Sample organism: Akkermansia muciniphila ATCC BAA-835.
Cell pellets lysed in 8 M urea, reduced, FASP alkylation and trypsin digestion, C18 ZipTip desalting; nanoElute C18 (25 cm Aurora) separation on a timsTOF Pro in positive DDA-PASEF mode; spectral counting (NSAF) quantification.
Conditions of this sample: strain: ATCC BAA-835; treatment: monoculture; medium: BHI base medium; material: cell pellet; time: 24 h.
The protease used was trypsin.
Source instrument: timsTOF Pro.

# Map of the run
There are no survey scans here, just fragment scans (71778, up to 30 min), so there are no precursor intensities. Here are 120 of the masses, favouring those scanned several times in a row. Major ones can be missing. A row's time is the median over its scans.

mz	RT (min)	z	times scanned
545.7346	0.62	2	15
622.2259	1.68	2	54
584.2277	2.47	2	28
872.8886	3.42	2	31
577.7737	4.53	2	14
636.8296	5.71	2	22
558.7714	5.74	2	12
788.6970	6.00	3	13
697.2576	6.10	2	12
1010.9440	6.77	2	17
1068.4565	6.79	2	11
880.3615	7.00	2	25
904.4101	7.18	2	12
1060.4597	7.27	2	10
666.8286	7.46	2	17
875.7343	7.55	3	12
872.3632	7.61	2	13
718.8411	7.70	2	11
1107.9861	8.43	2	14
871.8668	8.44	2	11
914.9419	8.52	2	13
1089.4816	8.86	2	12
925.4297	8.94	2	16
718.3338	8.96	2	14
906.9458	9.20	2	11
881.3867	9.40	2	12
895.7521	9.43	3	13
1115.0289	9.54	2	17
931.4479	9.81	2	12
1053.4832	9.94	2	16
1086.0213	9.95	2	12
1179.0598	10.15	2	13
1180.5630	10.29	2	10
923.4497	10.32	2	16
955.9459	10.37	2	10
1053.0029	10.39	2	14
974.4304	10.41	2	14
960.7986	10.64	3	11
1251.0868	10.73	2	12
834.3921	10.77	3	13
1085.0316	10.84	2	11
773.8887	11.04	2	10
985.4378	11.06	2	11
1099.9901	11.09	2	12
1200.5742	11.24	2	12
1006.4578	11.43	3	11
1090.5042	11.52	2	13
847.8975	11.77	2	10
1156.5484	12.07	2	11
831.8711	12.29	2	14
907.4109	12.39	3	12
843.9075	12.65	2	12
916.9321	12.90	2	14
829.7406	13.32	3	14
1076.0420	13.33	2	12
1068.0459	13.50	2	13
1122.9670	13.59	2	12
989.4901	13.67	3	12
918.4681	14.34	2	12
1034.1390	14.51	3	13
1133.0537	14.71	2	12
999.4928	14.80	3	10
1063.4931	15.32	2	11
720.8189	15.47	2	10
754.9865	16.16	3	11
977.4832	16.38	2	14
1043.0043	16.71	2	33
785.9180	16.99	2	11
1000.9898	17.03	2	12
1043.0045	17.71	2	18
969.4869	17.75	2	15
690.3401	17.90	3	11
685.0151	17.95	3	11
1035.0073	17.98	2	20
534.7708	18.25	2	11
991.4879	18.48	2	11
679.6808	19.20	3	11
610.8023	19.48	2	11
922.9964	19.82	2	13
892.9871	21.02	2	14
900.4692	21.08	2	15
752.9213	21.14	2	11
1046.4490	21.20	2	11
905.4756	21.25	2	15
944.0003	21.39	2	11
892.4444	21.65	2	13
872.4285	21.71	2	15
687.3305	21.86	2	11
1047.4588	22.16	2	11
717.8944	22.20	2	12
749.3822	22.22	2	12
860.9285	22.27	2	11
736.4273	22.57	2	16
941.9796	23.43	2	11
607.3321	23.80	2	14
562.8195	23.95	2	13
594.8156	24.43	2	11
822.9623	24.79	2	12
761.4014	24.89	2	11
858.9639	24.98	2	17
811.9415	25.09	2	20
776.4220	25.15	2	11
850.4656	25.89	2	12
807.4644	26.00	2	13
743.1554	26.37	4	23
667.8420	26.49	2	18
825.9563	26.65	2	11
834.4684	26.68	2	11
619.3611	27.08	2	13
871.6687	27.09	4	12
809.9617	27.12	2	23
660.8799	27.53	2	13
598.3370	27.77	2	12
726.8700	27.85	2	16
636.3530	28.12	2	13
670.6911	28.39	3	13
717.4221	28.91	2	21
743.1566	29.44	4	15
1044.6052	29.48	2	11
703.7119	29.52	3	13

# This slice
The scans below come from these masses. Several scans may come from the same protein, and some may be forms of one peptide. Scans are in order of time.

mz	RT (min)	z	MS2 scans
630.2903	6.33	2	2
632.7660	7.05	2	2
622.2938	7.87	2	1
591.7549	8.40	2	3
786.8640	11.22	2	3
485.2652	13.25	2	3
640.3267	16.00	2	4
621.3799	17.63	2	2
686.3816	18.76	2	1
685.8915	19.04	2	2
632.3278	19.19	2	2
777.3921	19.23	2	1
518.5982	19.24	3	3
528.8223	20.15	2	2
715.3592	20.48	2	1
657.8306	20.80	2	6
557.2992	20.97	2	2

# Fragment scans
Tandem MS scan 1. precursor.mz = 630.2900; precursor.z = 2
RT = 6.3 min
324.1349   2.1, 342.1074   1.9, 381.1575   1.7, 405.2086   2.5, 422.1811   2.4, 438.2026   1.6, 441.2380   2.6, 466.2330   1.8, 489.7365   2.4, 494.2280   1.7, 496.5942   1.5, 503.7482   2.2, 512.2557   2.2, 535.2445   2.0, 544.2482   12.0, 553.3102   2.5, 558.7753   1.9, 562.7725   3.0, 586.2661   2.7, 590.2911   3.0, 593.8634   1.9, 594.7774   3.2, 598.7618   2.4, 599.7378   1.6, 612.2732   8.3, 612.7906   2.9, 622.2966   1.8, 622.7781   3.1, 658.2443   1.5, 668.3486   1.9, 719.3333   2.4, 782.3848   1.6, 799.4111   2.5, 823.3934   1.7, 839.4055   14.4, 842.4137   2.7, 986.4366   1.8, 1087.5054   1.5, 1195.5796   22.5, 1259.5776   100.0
What it could be: {"ATTM[+15.9949]GNDLQHR": "secure, 99%"}
Identified fragments:
1259.5776,prec
839.4055,y7
544.2482,y9++
594.7774,y10++
562.7725,y10-CH4SO++
586.2661,y10-NH3++
553.3102,y4
535.2445,y9-H2O++
668.3486,y5
986.4366,y8
782.3848,y6
1087.5054,y9

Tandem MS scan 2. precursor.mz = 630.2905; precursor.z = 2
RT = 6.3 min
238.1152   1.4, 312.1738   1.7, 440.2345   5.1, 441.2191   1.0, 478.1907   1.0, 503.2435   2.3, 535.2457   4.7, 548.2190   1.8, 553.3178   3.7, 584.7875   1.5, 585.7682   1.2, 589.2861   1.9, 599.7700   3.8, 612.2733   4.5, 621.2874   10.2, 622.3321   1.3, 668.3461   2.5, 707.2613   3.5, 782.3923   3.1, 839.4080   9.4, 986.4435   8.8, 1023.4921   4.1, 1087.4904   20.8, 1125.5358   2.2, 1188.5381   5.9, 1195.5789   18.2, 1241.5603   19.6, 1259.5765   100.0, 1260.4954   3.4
The same precursor as scan 1 and at about the same time. Shared peaks include scan 1's y4, y5, y6, y7, y8 and y9.
What it could be: {"ATTM[+15.9949]GNDLQHR": "secure, 99%"}
Identified fragments:
1259.5765,prec
1087.4904,y9
621.2874,prec-H2O++
839.4080,y7
986.4435,y8
1188.5381,y10
440.2345,y3
535.2457,y9-H2O++
1023.4921,y9-CH4SO
553.3178,y4
707.2613,b7
782.3923,y6
668.3461,y5
312.1738,y2
585.7682,y10-H2O++
478.1907,b5

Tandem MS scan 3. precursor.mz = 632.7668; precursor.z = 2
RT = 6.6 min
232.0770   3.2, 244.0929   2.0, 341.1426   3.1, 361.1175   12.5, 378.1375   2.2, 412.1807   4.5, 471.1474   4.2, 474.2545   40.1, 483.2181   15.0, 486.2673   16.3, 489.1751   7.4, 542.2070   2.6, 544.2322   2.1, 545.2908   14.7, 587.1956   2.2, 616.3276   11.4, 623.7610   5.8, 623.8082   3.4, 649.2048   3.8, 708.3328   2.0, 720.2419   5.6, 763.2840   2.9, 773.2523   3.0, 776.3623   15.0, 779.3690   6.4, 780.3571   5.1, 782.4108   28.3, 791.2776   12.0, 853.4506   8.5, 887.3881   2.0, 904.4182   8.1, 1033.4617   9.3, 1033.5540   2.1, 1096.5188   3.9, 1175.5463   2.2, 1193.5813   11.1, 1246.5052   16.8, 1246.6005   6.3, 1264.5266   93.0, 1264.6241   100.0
What it could be: {"C[+57.0215]AEQC[+57.0215]AAPETK": "secure, 99%"}
Identified fragments:
1264.5266,prec
474.2545,y4
776.3623,y7
545.2908,y5
361.1175,b3
791.2776,b7
616.3276,y6
1033.4617,y9
904.4182,y8
489.1751,b4
623.7610,prec-H2O++
720.2419,b6
649.2048,b5
232.0770,b2
763.2840,a7
887.3881,y8-NH3

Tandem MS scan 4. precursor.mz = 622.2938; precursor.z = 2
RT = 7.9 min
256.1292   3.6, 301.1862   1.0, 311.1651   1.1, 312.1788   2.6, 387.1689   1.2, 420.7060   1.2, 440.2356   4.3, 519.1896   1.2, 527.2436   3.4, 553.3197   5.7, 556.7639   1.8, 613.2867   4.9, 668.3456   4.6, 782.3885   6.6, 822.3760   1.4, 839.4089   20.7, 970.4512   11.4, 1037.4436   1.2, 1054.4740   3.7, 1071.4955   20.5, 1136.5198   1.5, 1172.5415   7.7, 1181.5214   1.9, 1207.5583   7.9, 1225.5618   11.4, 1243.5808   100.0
Relative to scan 1, the neutral mass is about 15.99 Da lighter. The peaks in common include that scan's y4, y5, y6 and y7. Moved by the same mass: scan 1's y8 to 970.4512, y9 to 1071.4955.
What it could be: {"ATTMGNDLQHR": "secure, 99%"}
Identified fragments:
1243.5808,prec
839.4089,y7
1071.4955,y9
970.4512,y8
1172.5415,y10
782.3885,y6
553.3197,y4
613.2867,prec-H2O++
668.3456,y5
440.2356,y3
1054.4740,y9-NH3
256.1292,b3-H2O
527.2436,y9-H2O++
312.1788,y2
822.3760,y7-NH3
387.1689,b4-H2O

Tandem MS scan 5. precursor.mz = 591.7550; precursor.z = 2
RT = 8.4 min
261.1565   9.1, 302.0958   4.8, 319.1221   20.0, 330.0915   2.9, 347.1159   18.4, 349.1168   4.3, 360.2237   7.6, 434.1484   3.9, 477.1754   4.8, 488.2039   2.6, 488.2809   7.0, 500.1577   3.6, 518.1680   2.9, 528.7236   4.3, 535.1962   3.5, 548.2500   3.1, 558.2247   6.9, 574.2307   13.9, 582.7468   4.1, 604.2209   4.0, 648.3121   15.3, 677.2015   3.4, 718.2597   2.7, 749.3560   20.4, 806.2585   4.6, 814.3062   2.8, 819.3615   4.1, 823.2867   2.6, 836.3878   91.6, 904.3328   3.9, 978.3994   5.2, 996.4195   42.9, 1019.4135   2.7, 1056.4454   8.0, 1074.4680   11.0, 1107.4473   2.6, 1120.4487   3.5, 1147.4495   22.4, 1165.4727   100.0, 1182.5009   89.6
What it could be: {"WC[+57.0215]STC[+57.0215]QVNK": "secure, 99%"}
Identified fragments:
836.3878,y7
1182.5009,prec
996.4195,y8
749.3560,y6
319.1221,a2
347.1159,b2
648.3121,y5
261.1565,y2
360.2237,y3
488.2809,y4
477.1754,int. STC[+57.0215]Q
806.2585,b6-NH3
349.1168,int. C[+57.0215]ST
582.7468,prec-H2O++
819.3615,y7-NH3
434.1484,b3
904.3328,b7-H2O
535.1962,b4
823.2867,b6

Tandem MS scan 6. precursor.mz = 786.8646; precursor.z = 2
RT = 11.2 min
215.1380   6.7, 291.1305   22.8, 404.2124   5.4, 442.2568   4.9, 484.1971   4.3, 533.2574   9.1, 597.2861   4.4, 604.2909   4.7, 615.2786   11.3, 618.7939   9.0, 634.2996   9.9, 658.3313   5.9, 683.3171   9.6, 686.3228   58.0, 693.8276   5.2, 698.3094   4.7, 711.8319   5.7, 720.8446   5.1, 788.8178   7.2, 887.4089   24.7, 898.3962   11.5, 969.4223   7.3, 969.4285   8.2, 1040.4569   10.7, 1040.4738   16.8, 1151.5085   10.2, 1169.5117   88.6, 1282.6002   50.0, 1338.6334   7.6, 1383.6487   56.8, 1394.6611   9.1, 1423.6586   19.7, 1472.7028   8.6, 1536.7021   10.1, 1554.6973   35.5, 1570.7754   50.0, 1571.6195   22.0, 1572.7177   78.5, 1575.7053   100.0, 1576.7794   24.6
What it could be: {"RGDGQTAPDAAELTGN": "secure, 99%"}
Identified fragments:
1169.5117,b12
1572.7177,prec
686.3228,b7
1383.6487,b14
1282.6002,b13
887.4089,y9
291.1305,y3
1423.6586,b15-NH3
1040.4738,b11
898.3962,b9
615.2786,b6
1151.5085,b12-H2O
683.3171,b14-H2O++
533.2574,y5
969.4285,b10
215.1380,int. LT
711.8319,b15-H2O++
404.2124,y4
720.8446,b15++
604.2909,y6
597.2861,int. PDAAEL

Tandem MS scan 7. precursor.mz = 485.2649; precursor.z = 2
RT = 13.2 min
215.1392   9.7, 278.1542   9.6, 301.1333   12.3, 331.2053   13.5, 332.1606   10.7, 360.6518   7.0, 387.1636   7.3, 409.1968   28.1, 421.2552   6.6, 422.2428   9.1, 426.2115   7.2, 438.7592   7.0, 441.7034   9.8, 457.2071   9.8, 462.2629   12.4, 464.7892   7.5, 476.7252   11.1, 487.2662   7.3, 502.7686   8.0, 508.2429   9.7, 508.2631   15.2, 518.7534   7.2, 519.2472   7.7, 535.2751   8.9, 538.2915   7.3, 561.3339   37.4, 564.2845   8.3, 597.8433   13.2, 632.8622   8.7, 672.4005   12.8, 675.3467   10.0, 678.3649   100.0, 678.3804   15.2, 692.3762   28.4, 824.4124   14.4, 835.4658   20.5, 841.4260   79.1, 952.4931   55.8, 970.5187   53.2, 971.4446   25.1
What it could be: {"KYGIVMMK": "secure, 99%"}
Identified fragments:
678.3649,y6
841.4260,y7
561.3339,b5
692.3762,b6
409.1968,y3
508.2631,y4
824.4124,y7-NH3
462.2629,b4
332.1606,b3-NH3
675.3467,b6-NH3
278.1542,y2

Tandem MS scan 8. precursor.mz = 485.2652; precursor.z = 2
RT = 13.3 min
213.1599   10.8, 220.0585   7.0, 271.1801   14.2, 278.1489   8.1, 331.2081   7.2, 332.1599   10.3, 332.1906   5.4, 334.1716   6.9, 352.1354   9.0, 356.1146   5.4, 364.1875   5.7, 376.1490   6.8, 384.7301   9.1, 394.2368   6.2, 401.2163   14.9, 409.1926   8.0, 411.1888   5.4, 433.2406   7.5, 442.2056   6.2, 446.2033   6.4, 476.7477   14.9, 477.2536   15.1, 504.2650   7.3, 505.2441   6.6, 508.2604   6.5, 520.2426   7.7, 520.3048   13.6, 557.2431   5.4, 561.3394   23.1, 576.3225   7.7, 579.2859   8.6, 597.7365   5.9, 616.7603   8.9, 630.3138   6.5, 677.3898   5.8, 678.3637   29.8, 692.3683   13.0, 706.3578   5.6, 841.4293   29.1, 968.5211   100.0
Same precursor as scan 7 and at about the same time. Recurring here: that scan's b5, b6, y2, y3, y4, y6 and y7.
What it could be: {"KYGIVMMK": "secure, 99%"}
Identified fragments:
678.3637,y6
841.4293,y7
561.3394,b5
477.2536,prec-NH3++ 13C
476.7477,prec-NH3++
692.3683,b6
332.1599,b3-NH3
278.1489,y2
409.1926,y3
433.2406,int. YGIV
508.2604,y4

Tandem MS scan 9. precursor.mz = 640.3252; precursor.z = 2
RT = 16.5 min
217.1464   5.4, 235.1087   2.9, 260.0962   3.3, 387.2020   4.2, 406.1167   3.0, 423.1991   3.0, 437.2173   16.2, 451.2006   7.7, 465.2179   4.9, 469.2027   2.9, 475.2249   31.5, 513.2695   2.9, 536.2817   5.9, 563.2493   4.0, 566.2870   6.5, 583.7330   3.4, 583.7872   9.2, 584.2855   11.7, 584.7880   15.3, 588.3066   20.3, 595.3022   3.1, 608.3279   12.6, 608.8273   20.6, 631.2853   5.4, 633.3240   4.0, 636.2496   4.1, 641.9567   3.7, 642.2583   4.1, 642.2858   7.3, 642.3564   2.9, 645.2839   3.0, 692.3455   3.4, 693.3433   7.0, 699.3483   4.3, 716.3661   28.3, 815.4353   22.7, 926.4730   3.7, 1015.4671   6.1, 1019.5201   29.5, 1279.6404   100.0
What it could be: {"IM[+15.9949]GFVQLGGGER": "secure, 99%"}
Identified fragments:
1279.6404,prec
475.2249,y5
1019.5201,y10
716.3661,y7
815.4353,y8
588.3066,y6
437.2173,a4
584.7880,y11++ 13C2
608.3279,prec-CH4SO++
584.2855,y11++ 13C
583.7872,y11++
451.2006,int. M[+15.9949]GFV
465.2179,b4
699.3483,y7-NH3
692.3455,b6

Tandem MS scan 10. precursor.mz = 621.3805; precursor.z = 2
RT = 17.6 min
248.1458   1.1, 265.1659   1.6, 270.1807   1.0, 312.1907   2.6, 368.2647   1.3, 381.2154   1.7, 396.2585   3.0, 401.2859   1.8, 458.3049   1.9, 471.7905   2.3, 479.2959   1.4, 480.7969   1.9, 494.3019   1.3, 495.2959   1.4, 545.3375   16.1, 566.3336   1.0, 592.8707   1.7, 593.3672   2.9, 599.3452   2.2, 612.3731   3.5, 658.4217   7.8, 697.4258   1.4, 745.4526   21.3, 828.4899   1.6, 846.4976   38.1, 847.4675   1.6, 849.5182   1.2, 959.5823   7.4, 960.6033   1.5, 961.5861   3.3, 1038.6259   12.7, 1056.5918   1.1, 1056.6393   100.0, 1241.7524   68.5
What it could be: {"GKPLTSLSGILR": "secure, 99%"}
Identified fragments:
1056.6393,y10
1241.7524,prec
846.4976,y8
745.4526,y7
545.3375,y5
1038.6259,y10-H2O
658.4217,y6
959.5823,y9
612.3731,prec-H2O++
396.2585,b4
312.1907,int. PLT
458.3049,y4
401.2859,y3
592.8707,y11++
265.1659,b3-H2O
828.4899,y8-H2O
479.2959,b5-H2O
697.4258,b7
368.2647,a4
566.3336,b6-H2O

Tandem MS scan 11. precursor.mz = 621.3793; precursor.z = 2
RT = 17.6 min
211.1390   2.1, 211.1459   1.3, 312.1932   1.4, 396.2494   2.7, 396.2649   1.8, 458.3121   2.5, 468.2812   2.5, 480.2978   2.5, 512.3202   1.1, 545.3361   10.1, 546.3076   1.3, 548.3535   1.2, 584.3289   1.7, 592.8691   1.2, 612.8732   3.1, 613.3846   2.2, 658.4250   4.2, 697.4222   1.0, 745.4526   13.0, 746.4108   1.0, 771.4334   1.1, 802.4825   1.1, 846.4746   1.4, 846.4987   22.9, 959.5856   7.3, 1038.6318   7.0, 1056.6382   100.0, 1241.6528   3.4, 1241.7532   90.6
Same precursor as scan 10 and at about the same time. Recurring here: that scan's y4, y5, y6, y7, y8, y9, y10 and y11++.
What it could be: {"GKPLTSLSGILR": "secure, 99%"}
Identified fragments:
1056.6382,y10
1241.7532,prec
846.4987,y8
745.4526,y7
545.3361,y5
959.5856,y9
1038.6318,y10-H2O
658.4250,y6
612.8732,prec-NH3++
458.3121,y4
480.2978,y9++
396.2649,b4
584.3289,b6
312.1932,int. PLT
592.8691,y11++
697.4222,b7

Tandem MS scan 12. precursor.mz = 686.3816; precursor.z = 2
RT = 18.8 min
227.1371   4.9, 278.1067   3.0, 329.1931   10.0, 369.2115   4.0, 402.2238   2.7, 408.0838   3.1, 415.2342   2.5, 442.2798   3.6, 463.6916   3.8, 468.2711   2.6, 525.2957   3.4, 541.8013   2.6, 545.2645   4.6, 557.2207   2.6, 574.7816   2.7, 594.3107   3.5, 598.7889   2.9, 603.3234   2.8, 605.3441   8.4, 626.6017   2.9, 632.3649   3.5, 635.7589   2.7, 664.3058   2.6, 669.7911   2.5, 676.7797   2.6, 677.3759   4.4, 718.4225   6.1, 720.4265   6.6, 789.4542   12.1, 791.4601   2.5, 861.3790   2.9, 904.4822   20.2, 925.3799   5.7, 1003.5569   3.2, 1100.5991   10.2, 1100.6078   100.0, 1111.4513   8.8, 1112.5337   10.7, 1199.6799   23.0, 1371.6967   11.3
What it could be: {"TAVPVN[+0.9840]ALYLPGR": "secure, 99%"}
Identified fragments:
1100.6078,y10
1199.6799,y11
904.4822,y8
789.4542,y7
329.1931,y3
605.3441,y5
718.4225,y6
677.3759,prec-H2O++
369.2115,b4
442.2798,y4
1003.5569,y9

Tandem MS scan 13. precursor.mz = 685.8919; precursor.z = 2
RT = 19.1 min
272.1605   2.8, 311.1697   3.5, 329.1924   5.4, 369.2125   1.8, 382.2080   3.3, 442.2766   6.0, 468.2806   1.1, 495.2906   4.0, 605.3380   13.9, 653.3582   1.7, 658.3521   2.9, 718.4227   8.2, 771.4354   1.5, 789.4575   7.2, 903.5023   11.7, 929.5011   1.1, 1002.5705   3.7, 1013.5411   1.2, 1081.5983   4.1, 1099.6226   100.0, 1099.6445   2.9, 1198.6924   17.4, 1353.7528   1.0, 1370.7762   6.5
Relative to scan 12, this peptide measures about 0.98 Da lighter. The peaks in common include that scan's b4, y3, y4, y5, y6 and y7. Shifted by that mass: that scan's y8 to 903.5023, y9 to 1002.5705, y10 to 1099.6226, y11 to 1198.6924.
What it could be: {"TAVPVNALYLPGR": "secure, 99%"}
Identified fragments:
1099.6226,y10
1198.6924,y11
605.3380,y5
903.5023,y8
718.4227,y6
789.4575,y7
1370.7762,prec
442.2766,y4
329.1924,y3
495.2906,int. PVNAL
1002.5705,y9
311.1697,int. PVN
382.2080,int. PVNA
658.3521,int. PVNALY
272.1605,b3
369.2125,b4
653.3582,b7
468.2806,b5
929.5011,b9

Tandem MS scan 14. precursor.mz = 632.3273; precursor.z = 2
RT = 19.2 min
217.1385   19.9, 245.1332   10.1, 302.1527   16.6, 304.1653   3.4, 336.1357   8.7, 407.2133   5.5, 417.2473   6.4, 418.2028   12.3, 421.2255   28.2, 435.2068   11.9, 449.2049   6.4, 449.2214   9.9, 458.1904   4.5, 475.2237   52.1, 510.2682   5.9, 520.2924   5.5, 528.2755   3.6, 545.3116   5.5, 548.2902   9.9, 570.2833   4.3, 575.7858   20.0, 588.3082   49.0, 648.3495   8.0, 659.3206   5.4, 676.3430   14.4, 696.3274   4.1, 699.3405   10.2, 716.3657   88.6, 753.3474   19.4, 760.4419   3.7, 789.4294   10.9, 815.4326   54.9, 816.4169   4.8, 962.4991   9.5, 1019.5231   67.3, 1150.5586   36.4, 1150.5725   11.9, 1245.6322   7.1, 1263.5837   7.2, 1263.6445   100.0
Compared with scan 9, this peptide measures about 16.00 Da lighter. Shared peaks include that scan's y5, y6, y7, y8 and y10. Moved by the same mass, divided by the ion's charge: scan 9's b4 to 449.2214, b6 to 676.3430, y11++ to 575.7858.
What it could be: {"IMGFVQLGGGER": "secure, 99%"}
Identified fragments:
1263.6445,prec
716.3657,y7
1019.5231,y10
815.4326,y8
475.2237,y5
588.3082,y6
421.2255,a4
575.7858,y11++
217.1385,a2
302.1527,b3
676.3430,b6
418.2028,y4
435.2068,int. MGFV
1150.5725,y11
789.4294,b7
699.3405,y7-NH3
245.1332,b2
449.2214,b4
548.2902,b5
962.4991,y9
336.1357,int. MGF
648.3495,a6
510.2682,y10++
520.2924,a5
659.3206,b6-NH3
458.1904,y5-NH3
304.1653,y2

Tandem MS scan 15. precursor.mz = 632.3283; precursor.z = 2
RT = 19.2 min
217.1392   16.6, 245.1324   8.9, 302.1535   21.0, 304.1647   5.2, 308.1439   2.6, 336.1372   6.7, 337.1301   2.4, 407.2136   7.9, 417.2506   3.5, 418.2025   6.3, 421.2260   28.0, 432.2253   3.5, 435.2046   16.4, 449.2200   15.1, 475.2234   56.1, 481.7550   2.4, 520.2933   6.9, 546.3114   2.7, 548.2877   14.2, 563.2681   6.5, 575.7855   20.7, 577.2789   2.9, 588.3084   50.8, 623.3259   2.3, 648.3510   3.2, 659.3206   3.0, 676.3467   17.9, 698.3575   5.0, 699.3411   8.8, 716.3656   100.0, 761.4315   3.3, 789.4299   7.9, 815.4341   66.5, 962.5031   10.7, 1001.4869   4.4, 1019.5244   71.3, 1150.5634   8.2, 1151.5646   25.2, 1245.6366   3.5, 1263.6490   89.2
Same precursor as scan 14 and at about the same time. The peaks in common include scan 14's y5, y6, y7, y8, y9, y10, y11 and y11++.
What it could be: {"IMGFVQLGGGER": "secure, 99%"}
Identified fragments:
716.3656,y7
1263.6490,prec
1019.5244,y10
815.4341,y8
475.2234,y5
588.3084,y6
421.2260,a4
302.1535,b3
575.7855,y11++
676.3467,b6
217.1392,a2
435.2046,int. MGFV
449.2200,b4
548.2877,b5
962.5031,y9
245.1324,b2
699.3411,y7-NH3
1150.5634,y11
789.4299,b7
520.2933,a5
336.1372,int. MGF
418.2025,y4
304.1647,int. GFV
698.3575,y7-H2O
432.2253,int. GFVQ
761.4315,a7
648.3510,a6
659.3206,b6-NH3
481.7550,y9++
623.3259,prec-H2O++

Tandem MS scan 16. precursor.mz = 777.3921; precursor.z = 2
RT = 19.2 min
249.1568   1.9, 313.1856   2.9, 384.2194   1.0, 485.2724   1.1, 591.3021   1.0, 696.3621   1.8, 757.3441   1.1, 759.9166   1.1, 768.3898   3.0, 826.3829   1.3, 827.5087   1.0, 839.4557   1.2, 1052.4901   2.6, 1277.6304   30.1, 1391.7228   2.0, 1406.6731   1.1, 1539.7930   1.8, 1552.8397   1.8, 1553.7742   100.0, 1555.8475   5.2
What it could be: {"YLPKPGAWMESFK": "uncertain, 60%"}
Identified fragments:
1553.7742,prec
1277.6304,y11
768.3898,prec-H2O++
1052.4901,y9
249.1568,a2
485.2724,b4-NH3

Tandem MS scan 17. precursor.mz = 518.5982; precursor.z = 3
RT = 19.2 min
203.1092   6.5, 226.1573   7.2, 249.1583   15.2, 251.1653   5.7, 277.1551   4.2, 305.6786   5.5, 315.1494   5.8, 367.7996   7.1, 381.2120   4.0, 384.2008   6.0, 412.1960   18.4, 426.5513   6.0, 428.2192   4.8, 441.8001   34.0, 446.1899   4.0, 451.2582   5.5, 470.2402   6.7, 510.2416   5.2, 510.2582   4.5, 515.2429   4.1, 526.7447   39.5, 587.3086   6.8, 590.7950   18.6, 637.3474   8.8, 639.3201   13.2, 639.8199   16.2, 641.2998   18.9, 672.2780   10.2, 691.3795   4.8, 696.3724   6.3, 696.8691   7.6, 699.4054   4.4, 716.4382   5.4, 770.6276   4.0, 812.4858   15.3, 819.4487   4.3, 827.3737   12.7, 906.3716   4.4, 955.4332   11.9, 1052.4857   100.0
What it could be: {"YLPKPGAWMESFK": "secure, 99%"}
Identified fragments:
1052.4857,y9
526.7447,y9++
641.2998,y5
590.7950,y10++
412.1960,int. PGAW
639.8199,y11++ 13C
249.1583,a2
639.3201,y11++
827.3737,y6
955.4332,y8
672.2780,int. PGAWME
637.3474,int. PKPGAW
426.5513,y11+++
510.2582,y4
277.1551,b2
381.2120,y3

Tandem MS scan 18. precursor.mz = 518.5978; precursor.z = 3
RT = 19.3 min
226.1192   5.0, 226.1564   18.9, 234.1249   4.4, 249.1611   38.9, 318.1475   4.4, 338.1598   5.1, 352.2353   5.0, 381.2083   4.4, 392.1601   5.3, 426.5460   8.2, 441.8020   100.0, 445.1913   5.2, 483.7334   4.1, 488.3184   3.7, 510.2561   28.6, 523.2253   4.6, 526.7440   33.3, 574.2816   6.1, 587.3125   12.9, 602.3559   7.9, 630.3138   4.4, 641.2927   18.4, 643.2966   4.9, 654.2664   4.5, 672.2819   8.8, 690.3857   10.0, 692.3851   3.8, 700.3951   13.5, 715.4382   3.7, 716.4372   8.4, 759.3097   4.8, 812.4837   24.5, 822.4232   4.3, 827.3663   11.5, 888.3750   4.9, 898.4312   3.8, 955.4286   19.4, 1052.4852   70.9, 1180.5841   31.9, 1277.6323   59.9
Same precursor as scan 17 and at about the same time. The peaks in common include scan 17's y3, y4, y5, y6, y8, y9, y9++ and y11+++.
What it could be: {"YLPKPGAWMESFK": "secure, 99%"}
Identified fragments:
1052.4852,y9
1277.6323,y11
249.1611,a2
526.7440,y9++
1180.5841,y10
510.2561,y4
955.4286,y8
641.2927,y5
827.3663,y6
672.2819,int. PGAWME
426.5460,y11+++
226.1192,int. PGA
381.2083,y3
630.3138,y11-H2O++

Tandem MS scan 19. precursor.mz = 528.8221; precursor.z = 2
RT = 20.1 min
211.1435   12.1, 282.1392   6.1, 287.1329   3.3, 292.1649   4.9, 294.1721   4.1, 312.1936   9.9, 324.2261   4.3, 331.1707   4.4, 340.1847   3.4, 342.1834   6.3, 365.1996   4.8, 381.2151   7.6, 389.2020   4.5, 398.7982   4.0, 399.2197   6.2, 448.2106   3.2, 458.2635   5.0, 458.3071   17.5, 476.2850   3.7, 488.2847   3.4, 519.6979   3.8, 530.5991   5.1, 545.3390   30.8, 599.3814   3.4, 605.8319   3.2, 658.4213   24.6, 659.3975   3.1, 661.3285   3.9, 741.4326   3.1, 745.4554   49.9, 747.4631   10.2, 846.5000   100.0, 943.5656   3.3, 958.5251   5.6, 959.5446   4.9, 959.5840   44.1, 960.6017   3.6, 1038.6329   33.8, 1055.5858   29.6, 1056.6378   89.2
Relative to scan 11, the neutral mass is about 185.11 Da lighter. Shared peaks include that scan's y4, y5, y6, y7, y8 and y9. Shifted by that mass: scan 11's b4 to 211.1435 (b2 here), b6 to 399.2197 (b4 here).
What it could be: {"PLTSLSGILR": "secure, 99%"}
Identified fragments:
846.5000,y8
1056.6378,prec
745.4554,y7
959.5840,y9
545.3390,y5
658.4213,y6
458.3071,y4
211.1435,b2
312.1936,b3
381.2151,b4-H2O
399.2197,b4
389.2020,int. TSLS

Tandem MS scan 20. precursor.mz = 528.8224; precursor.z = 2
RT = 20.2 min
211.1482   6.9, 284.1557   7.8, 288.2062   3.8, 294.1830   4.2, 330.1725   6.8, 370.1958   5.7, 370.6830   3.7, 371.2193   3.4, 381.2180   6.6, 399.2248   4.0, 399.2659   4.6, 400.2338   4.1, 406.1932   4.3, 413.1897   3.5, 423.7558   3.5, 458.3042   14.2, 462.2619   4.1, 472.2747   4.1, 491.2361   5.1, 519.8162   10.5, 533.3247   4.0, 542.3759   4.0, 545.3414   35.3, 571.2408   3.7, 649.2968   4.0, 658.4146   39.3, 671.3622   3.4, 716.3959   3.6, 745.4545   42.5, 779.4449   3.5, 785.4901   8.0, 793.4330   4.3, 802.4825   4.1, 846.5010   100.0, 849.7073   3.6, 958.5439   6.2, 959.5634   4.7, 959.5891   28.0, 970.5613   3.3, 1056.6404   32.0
Same precursor as scan 19 and at about the same time. The peaks in common include that scan's b2, b4, y4, y5, y6, y7, y8 and y9.
What it could be: {"PLTSLSGILR": "secure, 99%"}
Identified fragments:
846.5010,y8
745.4545,y7
658.4146,y6
545.3414,y5
1056.6404,prec
959.5891,y9
458.3042,y4
519.8162,prec-H2O++
211.1482,b2
381.2180,b4-H2O
294.1830,b3-H2O
399.2248,b4
288.2062,y2
423.7558,y8++

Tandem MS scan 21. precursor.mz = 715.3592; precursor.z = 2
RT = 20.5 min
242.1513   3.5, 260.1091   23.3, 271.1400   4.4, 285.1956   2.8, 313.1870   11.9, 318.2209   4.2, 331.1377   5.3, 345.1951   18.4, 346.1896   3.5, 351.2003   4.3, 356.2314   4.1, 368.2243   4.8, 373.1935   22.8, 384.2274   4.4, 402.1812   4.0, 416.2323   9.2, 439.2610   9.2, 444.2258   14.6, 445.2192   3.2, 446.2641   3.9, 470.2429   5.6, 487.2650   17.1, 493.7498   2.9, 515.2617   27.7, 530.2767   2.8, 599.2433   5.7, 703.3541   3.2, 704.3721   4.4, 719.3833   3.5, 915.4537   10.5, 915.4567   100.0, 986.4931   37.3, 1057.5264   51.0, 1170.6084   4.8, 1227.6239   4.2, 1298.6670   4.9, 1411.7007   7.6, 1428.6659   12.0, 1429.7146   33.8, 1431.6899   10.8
What it could be: {"MAGLAAPDWAEGLK": "secure, 99%"}
Identified fragments:
915.4567,y8
1057.5264,y10
986.4931,y9
1429.7146,prec
515.2617,b6
260.1091,b3
373.1935,b4
345.1951,a4
487.2650,a6
444.2258,b5
313.1870,int. AGLA
416.2323,a5
599.2433,int. PDWAE
1298.6670,y13
1170.6084,y11
1227.6239,y12
446.2641,y4
242.1513,int. AGL
493.7498,y9++

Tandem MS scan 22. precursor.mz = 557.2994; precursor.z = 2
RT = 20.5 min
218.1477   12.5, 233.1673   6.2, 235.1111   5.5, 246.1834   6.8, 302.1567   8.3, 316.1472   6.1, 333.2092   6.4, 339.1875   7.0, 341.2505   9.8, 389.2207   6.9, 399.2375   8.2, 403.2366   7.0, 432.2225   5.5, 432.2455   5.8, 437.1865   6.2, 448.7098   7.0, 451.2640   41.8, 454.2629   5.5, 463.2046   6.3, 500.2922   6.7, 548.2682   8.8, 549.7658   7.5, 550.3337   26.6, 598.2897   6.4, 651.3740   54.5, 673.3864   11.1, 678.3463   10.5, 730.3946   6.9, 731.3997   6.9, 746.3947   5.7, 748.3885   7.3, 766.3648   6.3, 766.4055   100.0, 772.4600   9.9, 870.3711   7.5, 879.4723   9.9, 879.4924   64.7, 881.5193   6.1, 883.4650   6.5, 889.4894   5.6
What it could be: {"SFIDTVLYR": "secure, 99%"}
Identified fragments:
766.4055,y6
879.4924,y7
651.3740,y5
451.2640,y3
550.3337,y4
748.3885,y6-H2O
316.1472,int. DTV
235.1111,b2

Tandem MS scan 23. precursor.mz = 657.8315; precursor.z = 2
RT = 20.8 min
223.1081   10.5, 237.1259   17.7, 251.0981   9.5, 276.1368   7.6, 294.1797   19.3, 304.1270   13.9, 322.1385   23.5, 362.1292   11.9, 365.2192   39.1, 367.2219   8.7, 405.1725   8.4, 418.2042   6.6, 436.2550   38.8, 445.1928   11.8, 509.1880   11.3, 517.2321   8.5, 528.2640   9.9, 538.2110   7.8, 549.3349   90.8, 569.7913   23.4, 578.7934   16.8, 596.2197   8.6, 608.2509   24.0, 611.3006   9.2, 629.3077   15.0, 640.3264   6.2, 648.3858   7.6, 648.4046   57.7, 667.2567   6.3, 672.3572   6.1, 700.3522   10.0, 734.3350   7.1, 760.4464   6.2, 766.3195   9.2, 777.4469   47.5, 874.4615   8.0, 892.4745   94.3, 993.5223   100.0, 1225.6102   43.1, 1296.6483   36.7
What it could be: {"ASYTDEVLAAFK": "secure, 99%"}
Identified fragments:
993.5223,y9
892.4745,y8
549.3349,y5
648.4046,y6
777.4469,y7
1225.6102,y11-H2O
365.2192,y3
436.2550,y4
322.1385,b3
569.7913,y10-H2O++
294.1797,y2
578.7934,y10++
304.1270,b3-H2O
445.1928,int. TDEV
509.1880,int. YTDE
766.3195,b7
405.1725,b4-H2O
874.4615,y8-H2O
538.2110,b5
667.2567,b6

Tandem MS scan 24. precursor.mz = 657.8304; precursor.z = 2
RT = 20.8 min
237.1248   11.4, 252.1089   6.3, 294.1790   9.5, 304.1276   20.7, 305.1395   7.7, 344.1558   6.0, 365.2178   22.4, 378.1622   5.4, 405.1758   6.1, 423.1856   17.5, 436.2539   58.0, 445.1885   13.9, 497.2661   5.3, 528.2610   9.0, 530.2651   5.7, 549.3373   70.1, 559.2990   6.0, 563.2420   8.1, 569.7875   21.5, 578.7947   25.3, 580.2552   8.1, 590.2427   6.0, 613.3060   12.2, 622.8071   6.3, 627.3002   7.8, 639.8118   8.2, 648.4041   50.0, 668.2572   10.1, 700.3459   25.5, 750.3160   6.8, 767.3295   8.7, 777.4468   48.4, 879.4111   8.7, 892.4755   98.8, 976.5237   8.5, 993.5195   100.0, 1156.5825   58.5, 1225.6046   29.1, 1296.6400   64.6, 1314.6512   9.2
The same precursor as scan 23 and at about the same time. Shared peaks include that scan's y3, y4, y5, y6, y7, y8, y9 and y10++.
What it could be: {"ASYTDEVLAAFK": "secure, 99%"}
Identified fragments:
993.5195,y9
892.4755,y8
549.3373,y5
1156.5825,y10
436.2539,y4
648.4041,y6
777.4468,y7
1225.6046,y11-H2O
578.7947,y10++
365.2178,y3
569.7875,y10-H2O++
304.1276,b3-H2O
423.1856,b4
445.1885,int. TDEV
613.3060,y11-H2O++
294.1790,y2
1314.6512,prec
879.4111,b8
405.1758,b4-H2O
497.2661,y9++

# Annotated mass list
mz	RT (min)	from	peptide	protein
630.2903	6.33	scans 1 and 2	ATTM[+15.9949]GNDLQHR	Thiol:disulfide interchange protein-like protein (B2UMX6)
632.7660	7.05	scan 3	C[+57.0215]AEQC[+57.0215]AAPETK	Thiol:disulfide interchange protein-like protein (B2UMX6)
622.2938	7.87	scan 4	ATTMGNDLQHR	Thiol:disulfide interchange protein-like protein (B2UMX6)
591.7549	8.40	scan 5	WC[+57.0215]STC[+57.0215]QVNK	Thiol:disulfide interchange protein-like protein (B2UMX6)
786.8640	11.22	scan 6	RGDGQTAPDAAELTGN	Thiol:disulfide interchange protein-like protein (B2UMX6)
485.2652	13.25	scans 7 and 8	KYGIVMMK	Thiol:disulfide interchange protein-like protein (B2UMX6)
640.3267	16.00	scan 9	IM[+15.9949]GFVQLGGGER	Thiol:disulfide interchange protein-like protein (B2UMX6)
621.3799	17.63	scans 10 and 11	GKPLTSLSGILR	Thiol:disulfide interchange protein-like protein (B2UMX6)
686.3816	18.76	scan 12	TAVPVN[+0.9840]ALYLPGR	Thiol:disulfide interchange protein-like protein (B2UMX6)
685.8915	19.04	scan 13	TAVPVNALYLPGR	Thiol:disulfide interchange protein-like protein (B2UMX6)
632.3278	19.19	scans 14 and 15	IMGFVQLGGGER	Thiol:disulfide interchange protein-like protein (B2UMX6)
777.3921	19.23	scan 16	YLPKPGAWMESFK (uncertain)	Thiol:disulfide interchange protein-like protein (B2UMX6), if the peptide is right
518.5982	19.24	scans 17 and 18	YLPKPGAWMESFK	Thiol:disulfide interchange protein-like protein (B2UMX6)
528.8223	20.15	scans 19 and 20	PLTSLSGILR	Thiol:disulfide interchange protein-like protein (B2UMX6)
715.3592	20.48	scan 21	MAGLAAPDWAEGLK	Thiol:disulfide interchange protein-like protein (B2UMX6)
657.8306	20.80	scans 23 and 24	ASYTDEVLAAFK	Thiol:disulfide interchange protein-like protein (B2UMX6)
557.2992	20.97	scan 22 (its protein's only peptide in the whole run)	SFIDTVLYR	Major facilitator superfamily MFS_1 (B2UKN2) (rests on one peptide)

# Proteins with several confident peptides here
- Scans 1, 2, 3, 4, 5, 6, 7, 8, 9, 10, 11, 12, 13, 14, 15, 17, 18, 19, 20, 21, 23 and 24: 12 peptides of Thiol:disulfide interchange protein-like protein (Amuc_0343, B2UMX6). These scans cover residues 154-164, 172-201, 276-287, 359-370, 464-474, 541-553, 692-720 and 740-752 of its 776 residues. Scan 16 may belong here too.